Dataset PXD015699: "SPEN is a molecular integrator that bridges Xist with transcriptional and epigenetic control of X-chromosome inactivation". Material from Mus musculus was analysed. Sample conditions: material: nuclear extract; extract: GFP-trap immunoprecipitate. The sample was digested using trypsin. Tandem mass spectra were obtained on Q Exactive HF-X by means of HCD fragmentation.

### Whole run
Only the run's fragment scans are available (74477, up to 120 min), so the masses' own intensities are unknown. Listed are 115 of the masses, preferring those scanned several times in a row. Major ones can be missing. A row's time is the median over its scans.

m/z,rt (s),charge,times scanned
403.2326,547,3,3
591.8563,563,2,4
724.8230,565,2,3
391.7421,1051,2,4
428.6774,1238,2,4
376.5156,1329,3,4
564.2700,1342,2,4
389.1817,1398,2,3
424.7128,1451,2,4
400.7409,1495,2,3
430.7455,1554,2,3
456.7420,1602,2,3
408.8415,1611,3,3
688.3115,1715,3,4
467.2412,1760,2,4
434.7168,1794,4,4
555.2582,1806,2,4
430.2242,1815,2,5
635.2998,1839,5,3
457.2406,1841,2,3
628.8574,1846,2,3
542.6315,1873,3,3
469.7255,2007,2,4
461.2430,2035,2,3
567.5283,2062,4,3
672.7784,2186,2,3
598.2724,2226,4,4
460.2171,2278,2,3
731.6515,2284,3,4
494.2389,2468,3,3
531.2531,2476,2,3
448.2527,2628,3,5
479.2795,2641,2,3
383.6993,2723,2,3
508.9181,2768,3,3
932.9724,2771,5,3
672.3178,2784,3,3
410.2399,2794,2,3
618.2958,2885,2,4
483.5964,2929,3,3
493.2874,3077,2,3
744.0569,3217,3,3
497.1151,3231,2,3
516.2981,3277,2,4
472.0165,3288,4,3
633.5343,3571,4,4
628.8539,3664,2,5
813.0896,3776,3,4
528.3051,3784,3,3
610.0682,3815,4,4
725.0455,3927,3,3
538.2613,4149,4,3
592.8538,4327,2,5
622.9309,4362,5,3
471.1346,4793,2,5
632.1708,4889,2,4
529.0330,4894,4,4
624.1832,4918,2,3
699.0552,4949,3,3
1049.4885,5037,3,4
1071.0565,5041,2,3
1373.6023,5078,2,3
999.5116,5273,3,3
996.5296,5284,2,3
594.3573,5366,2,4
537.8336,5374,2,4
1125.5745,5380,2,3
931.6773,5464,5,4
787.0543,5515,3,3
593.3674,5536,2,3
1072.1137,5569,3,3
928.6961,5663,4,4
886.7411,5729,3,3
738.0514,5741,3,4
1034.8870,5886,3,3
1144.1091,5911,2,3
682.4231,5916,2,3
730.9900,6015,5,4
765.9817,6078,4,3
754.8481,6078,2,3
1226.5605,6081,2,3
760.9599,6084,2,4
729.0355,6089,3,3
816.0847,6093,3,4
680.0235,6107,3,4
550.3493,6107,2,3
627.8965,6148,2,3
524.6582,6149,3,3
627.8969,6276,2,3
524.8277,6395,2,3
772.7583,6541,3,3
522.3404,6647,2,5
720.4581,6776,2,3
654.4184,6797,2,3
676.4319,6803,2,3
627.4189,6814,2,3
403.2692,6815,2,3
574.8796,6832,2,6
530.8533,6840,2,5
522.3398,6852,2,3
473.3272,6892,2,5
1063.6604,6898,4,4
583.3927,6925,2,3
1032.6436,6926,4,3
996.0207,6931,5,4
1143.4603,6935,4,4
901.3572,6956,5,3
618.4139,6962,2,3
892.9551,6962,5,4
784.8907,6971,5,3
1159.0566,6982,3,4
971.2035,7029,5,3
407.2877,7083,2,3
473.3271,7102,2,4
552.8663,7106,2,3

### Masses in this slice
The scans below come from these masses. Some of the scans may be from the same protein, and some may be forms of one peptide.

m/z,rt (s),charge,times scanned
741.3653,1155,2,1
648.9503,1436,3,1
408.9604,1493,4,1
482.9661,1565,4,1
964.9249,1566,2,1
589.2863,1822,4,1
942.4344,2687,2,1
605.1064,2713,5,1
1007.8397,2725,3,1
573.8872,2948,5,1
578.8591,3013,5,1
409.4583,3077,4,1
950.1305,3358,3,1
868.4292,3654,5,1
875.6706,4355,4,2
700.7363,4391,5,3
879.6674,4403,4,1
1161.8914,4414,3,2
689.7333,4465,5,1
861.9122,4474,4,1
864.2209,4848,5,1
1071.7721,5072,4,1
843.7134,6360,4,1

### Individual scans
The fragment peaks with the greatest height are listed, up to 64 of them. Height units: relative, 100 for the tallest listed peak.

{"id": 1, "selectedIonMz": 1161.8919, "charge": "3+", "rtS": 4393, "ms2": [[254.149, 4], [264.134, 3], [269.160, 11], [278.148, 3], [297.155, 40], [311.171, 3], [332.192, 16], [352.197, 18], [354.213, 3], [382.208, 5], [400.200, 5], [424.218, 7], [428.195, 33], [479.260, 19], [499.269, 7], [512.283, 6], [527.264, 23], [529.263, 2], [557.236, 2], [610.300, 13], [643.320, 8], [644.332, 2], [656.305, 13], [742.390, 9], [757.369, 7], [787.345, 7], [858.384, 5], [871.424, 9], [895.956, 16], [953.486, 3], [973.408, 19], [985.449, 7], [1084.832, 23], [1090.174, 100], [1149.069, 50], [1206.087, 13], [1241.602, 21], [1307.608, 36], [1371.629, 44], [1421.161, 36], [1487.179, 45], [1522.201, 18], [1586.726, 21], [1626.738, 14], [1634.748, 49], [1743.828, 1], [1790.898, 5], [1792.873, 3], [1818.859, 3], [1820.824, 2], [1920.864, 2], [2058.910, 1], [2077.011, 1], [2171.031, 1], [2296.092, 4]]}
ID: SKPGAAMVEMADGYAVDRAITHLNNNFMFGQK, 99%
Peak labels: 297.155 int. PGAA | 332.192 y3 | 352.197 b4-H2O | 354.213 int. KPGA | 424.218 b5-NH3 | 428.195 int. PGAAM | 479.260 y4 | 512.283 b6 | 527.264 int. PGAAMV | 610.300 y5 | 643.320 b7 | 742.390 b8 | 757.369 y6 | 871.424 b9 | 895.956 y15(2+) | 953.486 y16(2+) | 985.449 y8 | 1090.174 y30(3+) | 1206.087 y21(2+) | 1241.602 y22(2+) | 1371.629 y24(2+) | 1421.161 y25(2+) | 1522.201 y27(2+) | 1634.748 y30(2+) | 1790.898 y15 | 1920.864 b19 | 2296.092 y20

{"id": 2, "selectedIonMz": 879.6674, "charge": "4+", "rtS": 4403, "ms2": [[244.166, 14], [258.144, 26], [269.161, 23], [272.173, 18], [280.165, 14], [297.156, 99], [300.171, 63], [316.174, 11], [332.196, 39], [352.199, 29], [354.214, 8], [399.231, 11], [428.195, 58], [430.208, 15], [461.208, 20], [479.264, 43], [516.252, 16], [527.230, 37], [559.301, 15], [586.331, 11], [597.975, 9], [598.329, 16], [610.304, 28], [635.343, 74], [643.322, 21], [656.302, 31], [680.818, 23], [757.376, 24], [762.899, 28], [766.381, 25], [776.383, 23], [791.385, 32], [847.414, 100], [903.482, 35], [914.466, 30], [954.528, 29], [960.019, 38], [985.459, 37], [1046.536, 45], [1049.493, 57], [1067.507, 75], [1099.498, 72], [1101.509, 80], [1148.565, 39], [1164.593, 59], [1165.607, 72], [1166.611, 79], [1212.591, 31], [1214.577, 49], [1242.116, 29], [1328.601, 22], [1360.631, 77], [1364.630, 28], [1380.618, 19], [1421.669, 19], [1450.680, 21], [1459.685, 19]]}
Relative to scan 1, this peptide measures about 31.99 Da heavier. Shared peaks include that scan's y3, y4, y5, y6 and y8.
ID: SKPGAAM(ox)VEM(ox)ADGYAVDRAITHLNNNFMFGQK, 90%
Peak labels: 258.144 y2-NH3 | 297.156 int. PGAA | 332.196 y3 | 352.199 b4-H2O | 354.214 int. KPGA | 479.264 y4 | 610.304 y5 | 757.376 y6 | 985.459 y8 | 1049.493 y28(3+) | 1099.498 y9 | 1148.565 y20(2+) | 1212.591 y10 | 1450.680 y12

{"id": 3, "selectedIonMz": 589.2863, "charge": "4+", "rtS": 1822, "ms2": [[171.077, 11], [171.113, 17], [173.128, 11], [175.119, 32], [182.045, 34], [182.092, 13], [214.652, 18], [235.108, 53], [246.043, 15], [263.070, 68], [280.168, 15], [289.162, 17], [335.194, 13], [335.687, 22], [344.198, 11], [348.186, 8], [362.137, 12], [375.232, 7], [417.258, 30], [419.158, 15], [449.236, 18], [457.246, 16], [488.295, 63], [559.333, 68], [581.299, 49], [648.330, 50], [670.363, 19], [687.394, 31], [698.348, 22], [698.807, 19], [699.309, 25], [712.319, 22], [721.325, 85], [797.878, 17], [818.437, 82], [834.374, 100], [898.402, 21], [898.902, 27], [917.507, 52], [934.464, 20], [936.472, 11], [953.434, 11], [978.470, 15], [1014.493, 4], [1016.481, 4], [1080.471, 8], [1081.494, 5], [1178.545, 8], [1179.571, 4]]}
ID: DFSESRNNRFSTPEQAAKNR, 90%
Peak labels: 175.119 y1 | 235.108 a2 | 280.168 y5(2+) | 289.162 y2 | 335.687 y6-NH3(2+) | 344.198 y6(2+) | 417.258 y3 | 457.246 y8(2+) | 488.295 y4 | 559.333 y5 | 670.363 y6-NH3 | 687.394 y6 | 712.319 b12-H2O(2+) | 721.325 b12(2+) | 834.374 b14(2+) | 898.402 b15(2+) | 898.902 b15(2+) isotope

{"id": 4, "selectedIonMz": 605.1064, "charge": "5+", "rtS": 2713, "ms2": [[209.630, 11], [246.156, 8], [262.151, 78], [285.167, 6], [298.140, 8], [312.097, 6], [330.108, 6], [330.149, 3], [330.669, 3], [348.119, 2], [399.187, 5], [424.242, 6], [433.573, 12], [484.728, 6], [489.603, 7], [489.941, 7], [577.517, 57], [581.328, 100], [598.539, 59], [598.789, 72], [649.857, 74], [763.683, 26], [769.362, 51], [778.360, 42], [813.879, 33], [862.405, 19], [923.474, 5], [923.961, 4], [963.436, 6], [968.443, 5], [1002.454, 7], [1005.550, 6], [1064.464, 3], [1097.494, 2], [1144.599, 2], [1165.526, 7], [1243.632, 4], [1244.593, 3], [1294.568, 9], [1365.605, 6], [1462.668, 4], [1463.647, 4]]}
ID: RQRQPPLLGDHPAEYGEGRGFPSVDSR, 90%
Peak labels: 262.151 y2 | 285.167 b2 | 298.140 int. PAE | 330.669 y6(2+) | 399.187 int. PSVD | 424.242 b3-NH3 | 433.573 b11(3+) | 489.603 b13(3+) | 489.941 b13(3+) isotope | 581.328 b10(2+) | 649.857 b11(2+) | 769.362 y14-H2O(2+) | 778.360 y14(2+) | 813.879 y15(2+) | 862.405 y16(2+)

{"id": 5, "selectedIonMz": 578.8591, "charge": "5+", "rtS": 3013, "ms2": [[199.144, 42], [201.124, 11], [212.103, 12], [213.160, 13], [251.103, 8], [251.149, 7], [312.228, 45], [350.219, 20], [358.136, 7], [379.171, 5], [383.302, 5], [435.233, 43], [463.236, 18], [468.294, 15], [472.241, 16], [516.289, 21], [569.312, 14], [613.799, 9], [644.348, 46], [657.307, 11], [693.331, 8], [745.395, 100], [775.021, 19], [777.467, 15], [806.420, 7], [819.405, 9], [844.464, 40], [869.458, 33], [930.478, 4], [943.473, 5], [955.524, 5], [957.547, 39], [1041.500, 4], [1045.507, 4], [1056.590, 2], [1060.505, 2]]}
ID: NDQDTWDYTNPNLSGQGDPGSNPNKR, 60%
Peak labels: 358.136 b3 | 435.233 y8(2+) | 613.799 y12(2+) | 657.307 y13(2+) | 819.405 y16(2+) | 869.458 y8 | 1041.500 y10
Probable co-eluting peptide: VVLVTGAGGGLGR, charge 2, m/z 578.35; its peaks: 199.144 b2 | 312.228 b3 | 516.289 y6 | 644.348 y8 | 745.395 y9 | 844.464 y10 | 957.547 y11

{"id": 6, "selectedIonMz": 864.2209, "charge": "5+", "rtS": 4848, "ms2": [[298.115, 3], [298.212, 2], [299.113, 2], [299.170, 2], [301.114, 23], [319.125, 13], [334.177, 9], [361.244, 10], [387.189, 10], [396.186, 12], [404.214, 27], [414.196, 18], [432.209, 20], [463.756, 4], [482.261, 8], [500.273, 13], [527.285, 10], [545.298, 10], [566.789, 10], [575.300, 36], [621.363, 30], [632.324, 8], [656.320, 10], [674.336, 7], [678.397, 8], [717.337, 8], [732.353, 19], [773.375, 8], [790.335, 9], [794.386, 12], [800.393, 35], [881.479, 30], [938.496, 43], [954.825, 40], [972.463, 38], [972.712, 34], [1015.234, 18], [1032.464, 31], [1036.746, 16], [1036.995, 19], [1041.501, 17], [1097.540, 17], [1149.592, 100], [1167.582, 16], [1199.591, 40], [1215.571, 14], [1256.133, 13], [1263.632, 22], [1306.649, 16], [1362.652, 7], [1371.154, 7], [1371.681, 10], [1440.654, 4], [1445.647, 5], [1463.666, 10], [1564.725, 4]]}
ID: SSSGLLEWDSKSDALETLGFLNHYQM(ox)KNPNGPYPYTLK, 90%
Peak labels: 301.114 b4-H2O | 319.125 b4 | 361.244 y3 | 387.189 int. SDAL | 404.214 a5 | 414.196 b5-H2O | 432.209 b5 | 527.285 b6-H2O | 545.298 b6 | 566.789 y10-NH3(2+) | 575.300 y10(2+) | 621.363 y5 | 632.324 y11(2+) | 656.320 y16(3+) | 674.336 b7 | 881.479 y7 | 938.496 y8 | 1097.540 y18(2+) | 1149.592 y10 | 1167.582 y20-CH4SO(2+) | 1199.591 y20(2+) | 1256.133 y21(2+) | 1263.632 y11 | 1306.649 y22(2+) | 1362.652 y23-NH3(2+) | 1445.647 b14-H2O | 1463.666 b14

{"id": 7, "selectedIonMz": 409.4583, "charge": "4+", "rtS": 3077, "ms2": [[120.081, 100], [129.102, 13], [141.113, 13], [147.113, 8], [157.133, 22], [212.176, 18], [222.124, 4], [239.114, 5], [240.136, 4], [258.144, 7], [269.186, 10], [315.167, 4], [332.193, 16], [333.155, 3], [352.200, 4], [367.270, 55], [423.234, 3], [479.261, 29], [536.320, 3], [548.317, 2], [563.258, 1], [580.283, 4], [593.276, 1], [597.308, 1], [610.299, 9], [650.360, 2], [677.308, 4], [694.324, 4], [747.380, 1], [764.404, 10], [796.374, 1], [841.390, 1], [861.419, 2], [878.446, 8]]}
Against scan 1, this peptide measures about 1848.85 Da lighter. The peaks in common include that scan's y3, y4 and y5.
ID: AITHLNNNFMFGQK, 99%
Peak labels: 120.081 imm F | 129.102 y1-H2O | 147.113 y1 | 157.133 a2 | 239.114 int. TH | 240.136 y4(2+) | 258.144 y2-NH3 | 315.167 y3-NH3 | 332.193 y3 | 333.155 int. FGQ | 352.200 int. ITH | 423.234 b4 | 479.261 y4 | 536.320 b5 | 593.276 y5-NH3 | 610.299 y5 | 650.360 b6 | 747.380 b7-NH3 | 764.404 b7 | 861.419 b8-NH3 | 878.446 b8

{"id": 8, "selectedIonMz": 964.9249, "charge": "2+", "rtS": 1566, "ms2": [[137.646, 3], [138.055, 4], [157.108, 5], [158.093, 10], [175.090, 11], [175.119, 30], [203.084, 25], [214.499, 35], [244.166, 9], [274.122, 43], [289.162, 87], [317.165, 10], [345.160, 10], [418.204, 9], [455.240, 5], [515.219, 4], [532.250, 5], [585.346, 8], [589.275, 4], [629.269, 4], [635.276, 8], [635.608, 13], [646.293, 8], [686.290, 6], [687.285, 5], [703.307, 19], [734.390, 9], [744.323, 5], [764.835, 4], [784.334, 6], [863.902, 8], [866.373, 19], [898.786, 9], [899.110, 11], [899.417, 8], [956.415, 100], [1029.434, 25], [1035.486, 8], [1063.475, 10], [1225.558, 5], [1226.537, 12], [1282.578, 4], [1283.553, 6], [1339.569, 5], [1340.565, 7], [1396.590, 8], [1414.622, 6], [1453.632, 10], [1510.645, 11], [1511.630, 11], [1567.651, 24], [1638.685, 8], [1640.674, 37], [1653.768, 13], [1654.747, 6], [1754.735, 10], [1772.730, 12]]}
ID: MAAAGGGGGGGRYYGGGNEGGR, 99%
Peak labels: 157.108 y1-H2O | 158.093 y1-NH3 | 175.090 a2 | 175.119 y1 | 203.084 b2 | 274.122 b3 | 289.162 y3 | 317.165 a4 | 345.160 b4 | 418.204 y4 | 515.219 y5-NH3 | 532.250 y5 | 589.275 y6 | 629.269 y7-NH3 | 646.293 y7 | 686.290 y8-NH3 | 687.285 b10 | 703.307 y8 | 744.323 b11 | 784.334 y18-NH3(2+) | 863.902 y20(2+) | 866.373 y9 | 899.417 y21(2+) | 956.415 precursor-NH3(2+) | 1029.434 y10 | 1063.475 b13 | 1225.558 y12-NH3 | 1226.537 b14 | 1282.578 y13-NH3 | 1283.553 b15 | 1339.569 y14-NH3 | 1340.565 b16 | 1396.590 y15-NH3 | 1453.632 y16-NH3 | 1510.645 y17-NH3 | 1511.630 b18 | 1567.651 y18-NH3 | 1638.685 y19-NH3 | 1640.674 b19 | 1754.735 b21

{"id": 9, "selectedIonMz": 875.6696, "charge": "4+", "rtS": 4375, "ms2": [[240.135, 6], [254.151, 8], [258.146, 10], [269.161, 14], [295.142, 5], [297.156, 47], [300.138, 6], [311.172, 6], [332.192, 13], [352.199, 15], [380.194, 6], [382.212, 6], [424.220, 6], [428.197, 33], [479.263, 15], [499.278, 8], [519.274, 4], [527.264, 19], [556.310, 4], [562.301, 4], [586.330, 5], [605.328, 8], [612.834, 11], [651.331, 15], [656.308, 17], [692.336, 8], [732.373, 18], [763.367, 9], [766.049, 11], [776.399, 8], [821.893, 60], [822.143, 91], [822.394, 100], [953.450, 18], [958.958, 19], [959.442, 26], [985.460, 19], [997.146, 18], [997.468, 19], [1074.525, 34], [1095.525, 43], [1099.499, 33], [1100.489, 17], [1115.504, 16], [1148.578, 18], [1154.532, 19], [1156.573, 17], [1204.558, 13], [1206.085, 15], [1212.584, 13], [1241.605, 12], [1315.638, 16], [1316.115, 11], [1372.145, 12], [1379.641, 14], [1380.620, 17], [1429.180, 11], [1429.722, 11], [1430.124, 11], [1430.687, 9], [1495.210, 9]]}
Against scan 2, the neutral mass is about 15.99 Da lighter. The peaks in common include that scan's y3, y4, y8, y9, y10 and y20(2+).
ID: SKPGAAMVEM(ox)ADGYAVDRAITHLNNNFMFGQK, 85%; else SKPGAAM(ox)VEMADGYAVDRAITHLNNNFMFGQK, 5%
Positional isomers that this scan does not fully resolve.
Peak labels, taking the likeliest candidate: 240.135 y4(2+) | 258.146 y2-NH3 | 297.156 int. PGAA | 332.192 y3 | 352.199 b4-H2O | 424.220 b5-NH3 | 428.197 int. PGAAM | 479.263 y4 | 527.264 int. PGAAMV | 763.367 b22(3+) | 766.049 y20(3+) | 821.893 y30(4+) | 822.143 y30(4+) isotope | 822.394 y30(4+) 2nd isotope | 985.460 y8 | 1095.525 y30(3+) | 1099.499 y9 | 1148.578 y20(2+) | 1206.085 y21(2+) | 1212.584 y10 | 1241.605 y22(2+) | 1372.145 b26(2+) | 1379.641 y24(2+) | 1429.180 y25(2+)

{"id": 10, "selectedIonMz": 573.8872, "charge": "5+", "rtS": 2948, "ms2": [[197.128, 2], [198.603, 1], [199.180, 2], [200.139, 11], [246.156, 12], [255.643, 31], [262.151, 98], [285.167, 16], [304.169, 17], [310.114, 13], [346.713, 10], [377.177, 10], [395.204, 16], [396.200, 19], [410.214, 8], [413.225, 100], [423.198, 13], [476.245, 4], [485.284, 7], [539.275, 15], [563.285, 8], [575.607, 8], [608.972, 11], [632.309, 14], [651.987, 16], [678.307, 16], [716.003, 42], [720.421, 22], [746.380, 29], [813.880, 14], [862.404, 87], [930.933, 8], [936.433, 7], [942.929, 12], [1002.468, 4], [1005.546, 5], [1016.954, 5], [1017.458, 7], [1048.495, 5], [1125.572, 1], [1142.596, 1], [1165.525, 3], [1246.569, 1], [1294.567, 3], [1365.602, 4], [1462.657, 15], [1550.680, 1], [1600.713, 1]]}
Compared with scan 4, the neutral mass is about 156.10 Da lighter. Shared peaks include that scan's y2, y15(2+) and y16(2+).
ID: QRQPPLLGDHPAEYGEGRGFPSVDSR, 99%
Peak labels: 198.603 b3-NH3(2+) | 255.643 b4(2+) | 262.151 y2 | 285.167 b2 | 304.169 b5(2+) | 310.114 int. GDH | 377.177 y3 | 396.200 b3-NH3 | 413.225 b3 | 423.198 int. LGDH | 476.245 y4 | 539.275 y10(2+) | 632.309 y12(2+) | 678.307 y19(3+) | 716.003 y20(3+) | 720.421 b6 | 813.880 y15(2+) | 862.404 y16(2+) | 930.933 y17(2+) | 1005.546 b9 | 1016.954 y19(2+) | 1017.458 y19(2+) isotope | 1125.572 b10-NH3 | 1142.596 b10 | 1246.569 y12-NH3

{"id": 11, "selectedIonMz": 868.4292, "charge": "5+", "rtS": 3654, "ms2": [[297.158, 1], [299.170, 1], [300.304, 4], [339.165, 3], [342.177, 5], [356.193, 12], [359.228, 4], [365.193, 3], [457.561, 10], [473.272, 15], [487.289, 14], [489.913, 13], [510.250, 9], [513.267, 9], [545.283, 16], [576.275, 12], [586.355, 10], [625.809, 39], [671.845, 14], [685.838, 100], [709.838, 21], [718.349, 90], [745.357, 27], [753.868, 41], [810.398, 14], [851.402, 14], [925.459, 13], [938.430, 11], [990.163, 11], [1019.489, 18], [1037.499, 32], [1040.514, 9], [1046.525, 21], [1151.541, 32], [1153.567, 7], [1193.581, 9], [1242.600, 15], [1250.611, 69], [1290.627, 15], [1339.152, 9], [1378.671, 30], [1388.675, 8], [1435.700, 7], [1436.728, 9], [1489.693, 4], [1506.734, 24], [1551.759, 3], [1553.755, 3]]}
ID: R(me)GPSRYGPQYGHPPPPPPPPDYGPHADSPVLMVYGLDQSK, 45%; else RGPSR(me)YGPQYGHPPPPPPPPDYGPHADSPVLMVYGLDQSK, 45%
Positional isomers that this scan does not fully resolve.
Peak labels, taking the likeliest candidate: 457.561 b12(3+) | 489.913 b13(3+) | 685.838 b12(2+) | 810.398 y7 | 925.459 y26(3+) | 990.163 y28(3+) | 1040.514 y9 | 1193.581 y22(2+) | 1290.627 y24(2+) | 1339.152 y25(2+) | 1378.671 y26-H2O(2+) | 1436.728 y13 | 1551.759 y14
Probable co-eluting peptide: HVQNGLDSSVNVQGAVL, charge 2, m/z 868.95; its peaks: 359.228 y4 | 365.193 b3 | 487.289 y5 | 586.355 y6 | 851.402 b8 | 938.430 b9 | 1037.499 b10 | 1151.541 b11 | 1250.611 b12 | 1435.700 b14 | 1506.734 b15

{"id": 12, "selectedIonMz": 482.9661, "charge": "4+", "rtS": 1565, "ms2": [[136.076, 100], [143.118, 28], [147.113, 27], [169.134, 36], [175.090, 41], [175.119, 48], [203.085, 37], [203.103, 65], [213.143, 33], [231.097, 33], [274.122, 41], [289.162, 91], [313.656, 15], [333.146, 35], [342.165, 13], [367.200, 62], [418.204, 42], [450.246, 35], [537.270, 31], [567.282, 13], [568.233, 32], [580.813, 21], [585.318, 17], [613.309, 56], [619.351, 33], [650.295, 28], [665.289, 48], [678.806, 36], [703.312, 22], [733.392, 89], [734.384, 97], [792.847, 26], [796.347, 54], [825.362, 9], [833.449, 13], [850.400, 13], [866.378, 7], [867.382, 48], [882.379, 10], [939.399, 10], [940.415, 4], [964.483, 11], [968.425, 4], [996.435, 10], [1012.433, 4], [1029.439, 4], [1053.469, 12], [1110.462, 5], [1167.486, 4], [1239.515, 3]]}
Same neutral mass as scan 8, at another charge and at about the same time. Shared peaks include scan 8's b2, b3, y1, y3, y4, y8, y9 and y10.
ID: MAAAGGGGGGGRYYGGGNEGGR, 99%
Peak labels: 136.076 imm Y | 175.090 a2 | 175.119 y1 | 203.085 b2 | 274.122 b3 | 289.162 y3 | 418.204 y4 | 650.295 y13(2+) | 678.806 y14(2+) | 703.312 y8 | 792.847 y18(2+) | 866.378 y9 | 1029.439 y10

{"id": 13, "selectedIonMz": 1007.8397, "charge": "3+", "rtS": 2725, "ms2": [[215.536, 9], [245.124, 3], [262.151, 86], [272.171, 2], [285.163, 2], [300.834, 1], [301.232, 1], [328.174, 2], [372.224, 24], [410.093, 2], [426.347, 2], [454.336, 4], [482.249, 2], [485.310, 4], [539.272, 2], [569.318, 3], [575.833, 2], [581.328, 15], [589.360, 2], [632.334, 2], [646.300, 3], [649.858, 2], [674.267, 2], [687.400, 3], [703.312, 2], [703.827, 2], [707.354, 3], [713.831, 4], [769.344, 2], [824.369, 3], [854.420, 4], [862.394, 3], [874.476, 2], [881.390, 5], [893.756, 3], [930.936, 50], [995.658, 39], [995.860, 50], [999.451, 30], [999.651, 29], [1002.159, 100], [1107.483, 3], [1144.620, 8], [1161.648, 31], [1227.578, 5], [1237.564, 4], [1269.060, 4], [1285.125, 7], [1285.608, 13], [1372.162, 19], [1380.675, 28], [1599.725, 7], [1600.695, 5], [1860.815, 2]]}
Same neutral mass as scan 4, in a different charge state and at about the same time. The peaks in common include scan 4's b2, b10(2+), b11(2+), y2 and y16(2+).
ID: RQRQPPLLGDHPAEYGEGRGFPSVDSR, 90%
Peak labels: 245.124 y2-NH3 | 262.151 y2 | 285.163 b2 | 539.272 y10(2+) | 569.318 b4 | 581.328 b10(2+) | 649.858 b11(2+) | 713.831 y13(2+) | 769.344 y14-H2O(2+) | 862.394 y16(2+) | 930.936 y17(2+) | 1002.159 precursor-NH3(3+) | 1144.620 b10-NH3 | 1161.648 b10 | 1372.162 b25-NH3(2+) | 1380.675 b25(2+) | 1860.815 y17

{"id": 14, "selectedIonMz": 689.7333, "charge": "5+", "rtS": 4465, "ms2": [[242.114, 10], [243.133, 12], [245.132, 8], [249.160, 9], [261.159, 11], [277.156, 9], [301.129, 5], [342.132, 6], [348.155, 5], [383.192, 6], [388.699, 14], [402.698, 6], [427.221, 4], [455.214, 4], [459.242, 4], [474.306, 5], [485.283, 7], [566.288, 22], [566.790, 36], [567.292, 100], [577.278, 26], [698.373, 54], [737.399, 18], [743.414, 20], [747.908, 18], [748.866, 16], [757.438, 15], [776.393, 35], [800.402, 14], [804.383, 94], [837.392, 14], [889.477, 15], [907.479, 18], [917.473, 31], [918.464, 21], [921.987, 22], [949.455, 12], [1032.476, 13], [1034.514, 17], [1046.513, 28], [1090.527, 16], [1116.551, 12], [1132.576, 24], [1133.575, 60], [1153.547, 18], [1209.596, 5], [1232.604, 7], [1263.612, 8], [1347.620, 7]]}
ID: SERSSSGLLEWDSKSDALETLGFLNHYQM(ox)K, 90%
Peak labels: 402.698 b8(2+) | 459.242 b9(2+) | 577.278 y9(2+) | 748.866 y12(2+) | 776.393 a8 | 804.383 b8 | 889.477 a9 | 917.473 b9 | 949.455 y7 | 1046.513 b10 | 1153.547 y9 | 1232.604 b11 | 1347.620 b12

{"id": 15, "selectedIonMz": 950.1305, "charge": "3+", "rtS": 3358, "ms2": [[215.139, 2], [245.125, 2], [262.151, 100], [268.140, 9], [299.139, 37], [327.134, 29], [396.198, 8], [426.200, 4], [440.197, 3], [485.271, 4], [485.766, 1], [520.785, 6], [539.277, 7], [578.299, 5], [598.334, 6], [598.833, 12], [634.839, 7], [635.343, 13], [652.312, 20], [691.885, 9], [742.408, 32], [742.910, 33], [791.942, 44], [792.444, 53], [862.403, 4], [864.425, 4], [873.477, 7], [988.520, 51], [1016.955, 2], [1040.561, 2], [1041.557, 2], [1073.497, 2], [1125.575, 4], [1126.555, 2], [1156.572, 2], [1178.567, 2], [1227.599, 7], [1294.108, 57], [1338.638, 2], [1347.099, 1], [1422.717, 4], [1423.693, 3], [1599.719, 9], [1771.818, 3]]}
Relative to scan 10, the neutral mass is about 17.03 Da lighter. Shared peaks include that scan's y2, y10(2+), y16(2+) and y19(2+). Moved by the same mass: scan 10's b2 to 268.140, b3 to 396.198, b9 to 988.520, b10 to 1125.575.
ID: (pyro)-QRQPPLLGDHPAEYGEGRGFPSVDSR, 90%
Peak labels: 245.125 y2-NH3 | 262.151 y2 | 268.140 b2 | 396.198 b3 | 539.277 y10(2+) | 862.403 y16(2+) | 864.425 y8 | 988.520 b9 | 1016.955 y19(2+) | 1073.497 y20(2+) | 1125.575 b10 | 1178.567 y22(2+) | 1227.599 b23-H2O(2+) | 1294.108 b24(2+) | 1422.717 b13 | 1771.818 b16

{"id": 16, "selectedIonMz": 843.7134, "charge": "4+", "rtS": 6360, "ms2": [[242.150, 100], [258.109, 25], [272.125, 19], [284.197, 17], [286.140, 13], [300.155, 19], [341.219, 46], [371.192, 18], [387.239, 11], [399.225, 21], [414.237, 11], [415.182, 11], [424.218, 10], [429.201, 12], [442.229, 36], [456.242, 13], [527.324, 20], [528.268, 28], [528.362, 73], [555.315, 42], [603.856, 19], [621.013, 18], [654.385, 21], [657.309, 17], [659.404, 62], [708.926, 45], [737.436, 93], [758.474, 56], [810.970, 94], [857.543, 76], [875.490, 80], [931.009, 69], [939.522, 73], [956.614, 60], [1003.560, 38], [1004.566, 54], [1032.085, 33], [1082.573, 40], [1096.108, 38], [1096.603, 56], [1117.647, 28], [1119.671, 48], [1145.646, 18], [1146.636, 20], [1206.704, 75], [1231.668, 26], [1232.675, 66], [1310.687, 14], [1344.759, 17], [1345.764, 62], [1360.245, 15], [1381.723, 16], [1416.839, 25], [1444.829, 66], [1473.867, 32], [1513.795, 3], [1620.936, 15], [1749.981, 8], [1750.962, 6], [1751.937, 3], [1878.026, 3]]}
ID: GLIDGVVEADLVEALQEFGPISYVVVMPKKR, 99%
Peak labels: 242.150 int. LQ | 258.109 int. QE | 272.125 int. DGV | 284.197 b3 | 286.140 int. IDG | 300.155 int. VEA | 371.192 int. LQE | 399.225 b4 | 415.182 int. VEAD | 429.201 int. EADL | 442.229 int. EALQ | 456.242 b5 | 527.324 a6 | 528.362 y4 | 555.315 b6 | 603.856 y10(2+) | 654.385 b7 | 659.404 y5 | 708.926 y12(2+) | 737.436 y13(2+) | 758.474 y6 | 810.970 y14(2+) | 857.543 y7 | 875.490 y15(2+) | 931.009 y16-NH3(2+) | 939.522 y16(2+) | 956.614 y8 | 1082.573 b11 | 1096.108 y19(2+) | 1096.603 y19(2+) isotope | 1119.671 y9 | 1145.646 y20(2+) | 1206.704 y10 | 1310.687 b13 | 1381.723 b14 | 1416.839 y12 | 1473.867 y13 | 1620.936 y14 | 1749.981 y15 | 1878.026 y16

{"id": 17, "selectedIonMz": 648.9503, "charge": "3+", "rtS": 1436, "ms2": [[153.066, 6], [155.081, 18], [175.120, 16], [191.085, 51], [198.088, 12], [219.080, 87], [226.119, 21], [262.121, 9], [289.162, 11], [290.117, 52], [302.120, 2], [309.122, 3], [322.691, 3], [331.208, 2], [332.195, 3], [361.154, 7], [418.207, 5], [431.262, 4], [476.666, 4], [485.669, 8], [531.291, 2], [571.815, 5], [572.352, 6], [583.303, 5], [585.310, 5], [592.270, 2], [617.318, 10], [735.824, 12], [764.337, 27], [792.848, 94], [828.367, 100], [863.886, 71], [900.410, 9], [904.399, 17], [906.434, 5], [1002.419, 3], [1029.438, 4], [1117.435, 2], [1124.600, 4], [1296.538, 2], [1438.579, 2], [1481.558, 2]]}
Relative to scan 12, the neutral mass is about 15.99 Da heavier. Shared peaks include scan 12's y1, y3, y4, y10 and y18(2+). Moved by the same mass: that scan's b2 to 219.080, b3 to 290.117.
ID: M(ox)AAAGGGGGGGRYYGGGNEGGR, 90%
Peak labels: 155.081 b2-CH4SO | 175.120 y1 | 191.085 a2 | 219.080 b2 | 226.119 b3-CH4SO | 262.121 a3 | 289.162 y3 | 290.117 b3 | 361.154 b4 | 418.207 y4 | 735.824 y16(2+) | 792.848 y18(2+) | 828.367 y19(2+) | 863.886 y20(2+) | 1029.438 y10

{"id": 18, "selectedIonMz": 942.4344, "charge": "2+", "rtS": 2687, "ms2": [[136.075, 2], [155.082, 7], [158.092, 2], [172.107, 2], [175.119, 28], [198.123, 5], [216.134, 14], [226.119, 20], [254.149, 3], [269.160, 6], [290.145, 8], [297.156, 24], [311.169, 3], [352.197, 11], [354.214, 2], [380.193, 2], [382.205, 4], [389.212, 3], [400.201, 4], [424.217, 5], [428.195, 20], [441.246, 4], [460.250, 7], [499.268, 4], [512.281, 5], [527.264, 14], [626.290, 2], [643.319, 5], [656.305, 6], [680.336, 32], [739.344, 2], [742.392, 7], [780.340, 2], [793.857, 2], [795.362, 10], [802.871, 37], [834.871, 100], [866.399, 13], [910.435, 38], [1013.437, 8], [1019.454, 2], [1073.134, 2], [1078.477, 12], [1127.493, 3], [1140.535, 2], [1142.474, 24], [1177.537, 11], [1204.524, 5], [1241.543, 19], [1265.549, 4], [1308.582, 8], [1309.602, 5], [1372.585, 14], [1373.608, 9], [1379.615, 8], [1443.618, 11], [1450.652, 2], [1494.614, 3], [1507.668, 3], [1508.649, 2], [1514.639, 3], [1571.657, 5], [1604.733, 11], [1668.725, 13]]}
Relative to scan 1, this peptide measures about 1599.80 Da lighter. The peaks in common include scan 1's b6, b7 and b8.
ID: SKPGAAMVEM(ox)ADGYAVDR, 99%
Peak labels: 136.075 imm Y | 155.082 int. PG | 158.092 y1-NH3 | 175.119 y1 | 198.123 b2-H2O | 216.134 b2 | 226.119 int. PGA | 290.145 y2 | 297.156 int. PGAA | 352.197 b4-H2O | 354.214 int. KPGA | 389.212 y3 | 424.217 b5-NH3 | 428.195 int. PGAAM | 441.246 b5 | 460.250 y4 | 512.281 b6 | 527.264 int. PGAAMV | 626.290 b7-NH3 | 643.319 b7 | 680.336 y6 | 742.392 b8 | 795.362 y7 | 802.871 y16-CH4SO(2+) | 834.871 y16(2+) | 866.399 y8 | 910.435 precursor-CH4SO(2+) | 1013.437 y9 | 1078.477 y10-CH4SO | 1140.535 b12-CH4SO | 1142.474 y10 | 1204.524 b12 | 1241.543 y11 | 1308.582 y12-CH4SO | 1372.585 y12 | 1379.615 y13-CH4SO | 1443.618 y13 | 1450.652 y14-CH4SO | 1604.733 y16-CH4SO | 1668.725 y16

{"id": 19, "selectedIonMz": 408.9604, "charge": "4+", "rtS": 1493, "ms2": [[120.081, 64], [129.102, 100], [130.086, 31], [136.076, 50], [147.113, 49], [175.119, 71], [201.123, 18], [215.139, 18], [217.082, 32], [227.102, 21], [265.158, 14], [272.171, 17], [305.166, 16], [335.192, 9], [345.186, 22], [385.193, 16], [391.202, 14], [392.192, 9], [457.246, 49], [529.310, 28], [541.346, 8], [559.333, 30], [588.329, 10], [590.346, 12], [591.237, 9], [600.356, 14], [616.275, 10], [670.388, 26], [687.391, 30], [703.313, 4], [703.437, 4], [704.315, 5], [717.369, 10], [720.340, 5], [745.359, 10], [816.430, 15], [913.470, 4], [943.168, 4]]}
Compared with scan 3, the neutral mass is about 721.30 Da lighter. Recurring here: that scan's y1, y5, y6 and y8(2+).
ID: NNRFSTPEQAAKNR, 90%
Peak labels: 120.081 imm F | 175.119 y1 | 305.166 y8(3+) | 385.193 b3 | 457.246 y8(2+) | 559.333 y5 | 687.391 y6 | 703.313 b6-NH3 | 720.340 b6 | 816.430 y7

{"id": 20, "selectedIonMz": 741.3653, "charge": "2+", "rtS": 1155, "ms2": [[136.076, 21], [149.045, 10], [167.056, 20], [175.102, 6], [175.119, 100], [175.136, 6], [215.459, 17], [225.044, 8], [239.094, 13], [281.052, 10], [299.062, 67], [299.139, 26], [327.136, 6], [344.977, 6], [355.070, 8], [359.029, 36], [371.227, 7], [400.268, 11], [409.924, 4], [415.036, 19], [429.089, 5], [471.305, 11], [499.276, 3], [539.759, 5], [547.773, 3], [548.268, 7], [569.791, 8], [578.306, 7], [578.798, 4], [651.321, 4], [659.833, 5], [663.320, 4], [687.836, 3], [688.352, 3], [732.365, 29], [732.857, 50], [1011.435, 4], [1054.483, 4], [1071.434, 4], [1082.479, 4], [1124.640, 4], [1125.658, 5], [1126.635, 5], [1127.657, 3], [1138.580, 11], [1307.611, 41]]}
ID: YYGGGNEGGRAPKR, 90%
Peak labels: 136.076 imm Y | 175.119 y1 | 299.139 a2 | 327.136 b2 | 371.227 y7(2+) | 400.268 y3 | 471.305 y4 | 569.791 y12-NH3(2+) | 578.306 y12(2+) | 651.321 y13-NH3(2+) | 659.833 y13(2+) | 732.365 precursor-H2O(2+) | 732.857 precursor-NH3(2+) | 1011.435 b10 | 1082.479 b11 | 1138.580 y12-NH3 | 1307.611 b13

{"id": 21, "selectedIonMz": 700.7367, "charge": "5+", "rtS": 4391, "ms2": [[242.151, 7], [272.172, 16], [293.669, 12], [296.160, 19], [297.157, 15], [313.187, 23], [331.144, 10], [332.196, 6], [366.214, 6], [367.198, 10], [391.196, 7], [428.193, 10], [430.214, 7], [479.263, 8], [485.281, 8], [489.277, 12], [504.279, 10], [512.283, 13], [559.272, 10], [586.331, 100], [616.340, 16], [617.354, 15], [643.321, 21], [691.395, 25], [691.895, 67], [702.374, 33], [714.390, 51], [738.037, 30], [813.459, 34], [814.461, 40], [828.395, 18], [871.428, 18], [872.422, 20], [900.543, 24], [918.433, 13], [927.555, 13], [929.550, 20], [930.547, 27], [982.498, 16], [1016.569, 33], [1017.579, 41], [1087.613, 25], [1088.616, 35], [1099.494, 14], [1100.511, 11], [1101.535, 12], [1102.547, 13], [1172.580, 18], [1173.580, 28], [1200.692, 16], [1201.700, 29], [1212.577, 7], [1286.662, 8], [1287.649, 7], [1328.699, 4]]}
The same neutral mass as scan 9, in a different charge state and at about the same time. Recurring here: that scan's y3, y4, y9 and y10.
ID: SKPGAAMVEM(ox)ADGYAVDRAITHLNNNFMFGQK, 90%
Peak labels: 296.160 b3-NH3 | 313.187 b3 | 332.196 y3 | 479.263 y4 | 512.283 b6 | 643.321 b7 | 871.428 b9 | 1099.494 y9 | 1212.577 y10
Probable co-eluting peptide: QALASSILDQVVR, charge 2, m/z 700.40; its peaks: 616.340 y5 | 1016.569 y9 | 1087.613 y10 | 1200.692 y11

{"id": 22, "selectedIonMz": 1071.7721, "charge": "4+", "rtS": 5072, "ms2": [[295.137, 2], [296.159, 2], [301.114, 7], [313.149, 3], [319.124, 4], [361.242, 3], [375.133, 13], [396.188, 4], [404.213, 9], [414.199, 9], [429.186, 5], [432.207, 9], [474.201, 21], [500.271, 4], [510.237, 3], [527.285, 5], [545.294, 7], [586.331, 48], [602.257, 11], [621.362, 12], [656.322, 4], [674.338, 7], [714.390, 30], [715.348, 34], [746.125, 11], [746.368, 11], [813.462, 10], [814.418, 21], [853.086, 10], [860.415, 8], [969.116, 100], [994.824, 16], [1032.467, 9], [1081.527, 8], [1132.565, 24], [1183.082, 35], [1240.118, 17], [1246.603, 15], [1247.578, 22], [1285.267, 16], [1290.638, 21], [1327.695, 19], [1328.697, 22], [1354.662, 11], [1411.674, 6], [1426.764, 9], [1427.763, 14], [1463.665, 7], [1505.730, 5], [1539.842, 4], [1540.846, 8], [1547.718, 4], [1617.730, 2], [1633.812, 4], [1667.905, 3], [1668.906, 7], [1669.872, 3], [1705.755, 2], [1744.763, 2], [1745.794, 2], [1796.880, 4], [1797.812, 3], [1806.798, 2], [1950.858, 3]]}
ID: SSSGLLEWDSKSDALETLGFLNHYQMKNPN(-nh3)GPYPYTLK, 35%
Peak labels: 301.114 b4-H2O | 319.124 b4 | 361.242 y3 | 404.213 a5 | 414.199 b5-H2O | 429.186 int. HYQ | 432.207 b5 | 527.285 b6-H2O | 545.294 b6 | 621.362 y5 | 656.322 b7-H2O | 674.338 b7 | 860.415 b8 | 1132.565 y10 | 1183.082 y20(2+) | 1246.603 y11 | 1354.662 y23(2+) | 1463.665 b14 | 1505.730 y13 | 1633.812 y14 | 1796.880 y15

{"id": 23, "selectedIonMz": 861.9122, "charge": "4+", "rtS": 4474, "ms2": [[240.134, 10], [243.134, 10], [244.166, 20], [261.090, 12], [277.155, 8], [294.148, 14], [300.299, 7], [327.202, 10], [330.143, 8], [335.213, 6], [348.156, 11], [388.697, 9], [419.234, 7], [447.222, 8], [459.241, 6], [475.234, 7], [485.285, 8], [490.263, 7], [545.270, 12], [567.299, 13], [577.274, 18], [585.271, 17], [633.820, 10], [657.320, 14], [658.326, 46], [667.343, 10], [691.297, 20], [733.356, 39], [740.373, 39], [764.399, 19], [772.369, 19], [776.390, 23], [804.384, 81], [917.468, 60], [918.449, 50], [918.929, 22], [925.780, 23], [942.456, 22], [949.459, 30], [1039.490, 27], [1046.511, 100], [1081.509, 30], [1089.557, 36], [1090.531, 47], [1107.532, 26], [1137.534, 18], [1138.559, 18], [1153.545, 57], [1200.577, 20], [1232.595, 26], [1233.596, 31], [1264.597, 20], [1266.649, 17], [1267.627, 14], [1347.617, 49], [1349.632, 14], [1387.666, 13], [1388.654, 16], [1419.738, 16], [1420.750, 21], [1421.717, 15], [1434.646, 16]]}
Same neutral mass as scan 14, in a different charge state and at about the same time. Shared peaks include that scan's b9, b9(2+), b10, b11, b12, y7, y9 and y9(2+).
ID: SERSSSGLLEWDSKSDALETLGFLNHYQM(ox)K, 90%
Peak labels: 243.134 int. LE | 294.148 y2 | 459.241 b9(2+) | 475.234 y7(2+) | 577.274 y9(2+) | 585.271 y4 | 633.820 y10(2+) | 691.297 b7 | 772.369 y6-CH4SO | 776.390 a8 | 804.384 b8 | 917.468 b9 | 949.459 y7 | 1039.490 b19(2+) | 1046.511 b10 | 1081.509 b20-NH3(2+) | 1137.534 b21-H2O(2+) | 1153.545 y9 | 1232.595 b11 | 1233.596 b11 isotope | 1264.597 y21(2+) | 1347.617 b12 | 1434.646 b13

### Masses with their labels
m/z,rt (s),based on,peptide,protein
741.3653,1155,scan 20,YYGGGNEGGRAPKR,Hnrnpl
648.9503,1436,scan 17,M(ox)AAAGGGGGGGRYYGGGNEGGR,Hnrnpl
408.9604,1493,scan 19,NNRFSTPEQAAKNR,Hnrnpl
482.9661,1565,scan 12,MAAAGGGGGGGRYYGGGNEGGR,Hnrnpl
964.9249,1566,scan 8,MAAAGGGGGGGRYYGGGNEGGR,Hnrnpl
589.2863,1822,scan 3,DFSESRNNRFSTPEQAAKNR,Hnrnpl
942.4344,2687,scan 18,SKPGAAMVEM(ox)ADGYAVDR,Hnrnpl
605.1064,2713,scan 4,RQRQPPLLGDHPAEYGEGRGFPSVDSR,a variant or close relative of Hnrnpl
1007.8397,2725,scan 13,RQRQPPLLGDHPAEYGEGRGFPSVDSR,a variant or close relative of Hnrnpl
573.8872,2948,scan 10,QRQPPLLGDHPAEYGEGRGFPSVDSR,a variant or close relative of Hnrnpl
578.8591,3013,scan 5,NDQDTWDYTNPNLSGQGDPGSNPNKR (uncertain),"Hnrnpl, if the peptide is right"
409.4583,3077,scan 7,AITHLNNNFMFGQK,Hnrnpl
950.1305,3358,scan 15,(pyro)-QRQPPLLGDHPAEYGEGRGFPSVDSR,a variant or close relative of Hnrnpl
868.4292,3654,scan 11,R(me)GPSRYGPQYGHPPPPPPPPDYGPHADSPVLMVYGLDQSK (site uncertain),Hnrnpl
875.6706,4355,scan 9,SKPGAAMVEM(ox)ADGYAVDRAITHLNNNFMFGQK (site uncertain),Hnrnpl
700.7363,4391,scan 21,SKPGAAMVEM(ox)ADGYAVDRAITHLNNNFMFGQK,Hnrnpl
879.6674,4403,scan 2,SKPGAAM(ox)VEM(ox)ADGYAVDRAITHLNNNFMFGQK,Hnrnpl
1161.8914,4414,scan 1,SKPGAAMVEMADGYAVDRAITHLNNNFMFGQK,Hnrnpl
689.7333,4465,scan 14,SERSSSGLLEWDSKSDALETLGFLNHYQM(ox)K,Hnrnpl
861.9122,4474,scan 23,SERSSSGLLEWDSKSDALETLGFLNHYQM(ox)K,Hnrnpl
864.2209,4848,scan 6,SSSGLLEWDSKSDALETLGFLNHYQM(ox)KNPNGPYPYTLK,Hnrnpl
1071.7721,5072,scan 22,SSSGLLEWDSKSDALETLGFLNHYQMKNPN(-nh3)GPYPYTLK (only a guess),"Hnrnpl, if the peptide is right"
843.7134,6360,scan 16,GLIDGVVEADLVEALQEFGPISYVVVMPKKR,Hnrnpl

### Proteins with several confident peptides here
- Scans 1, 2, 3, 4, 6, 7, 8, 9, 10, 11, 12, 13, 14, 15, 16, 17, 18, 19, 20, 21 and 23: 13 peptides of Heterogeneous nuclear ribonucleoprotein L (Hnrnpl, Q8R081) or of its close relatives. Scans 5 and 22 may belong here too.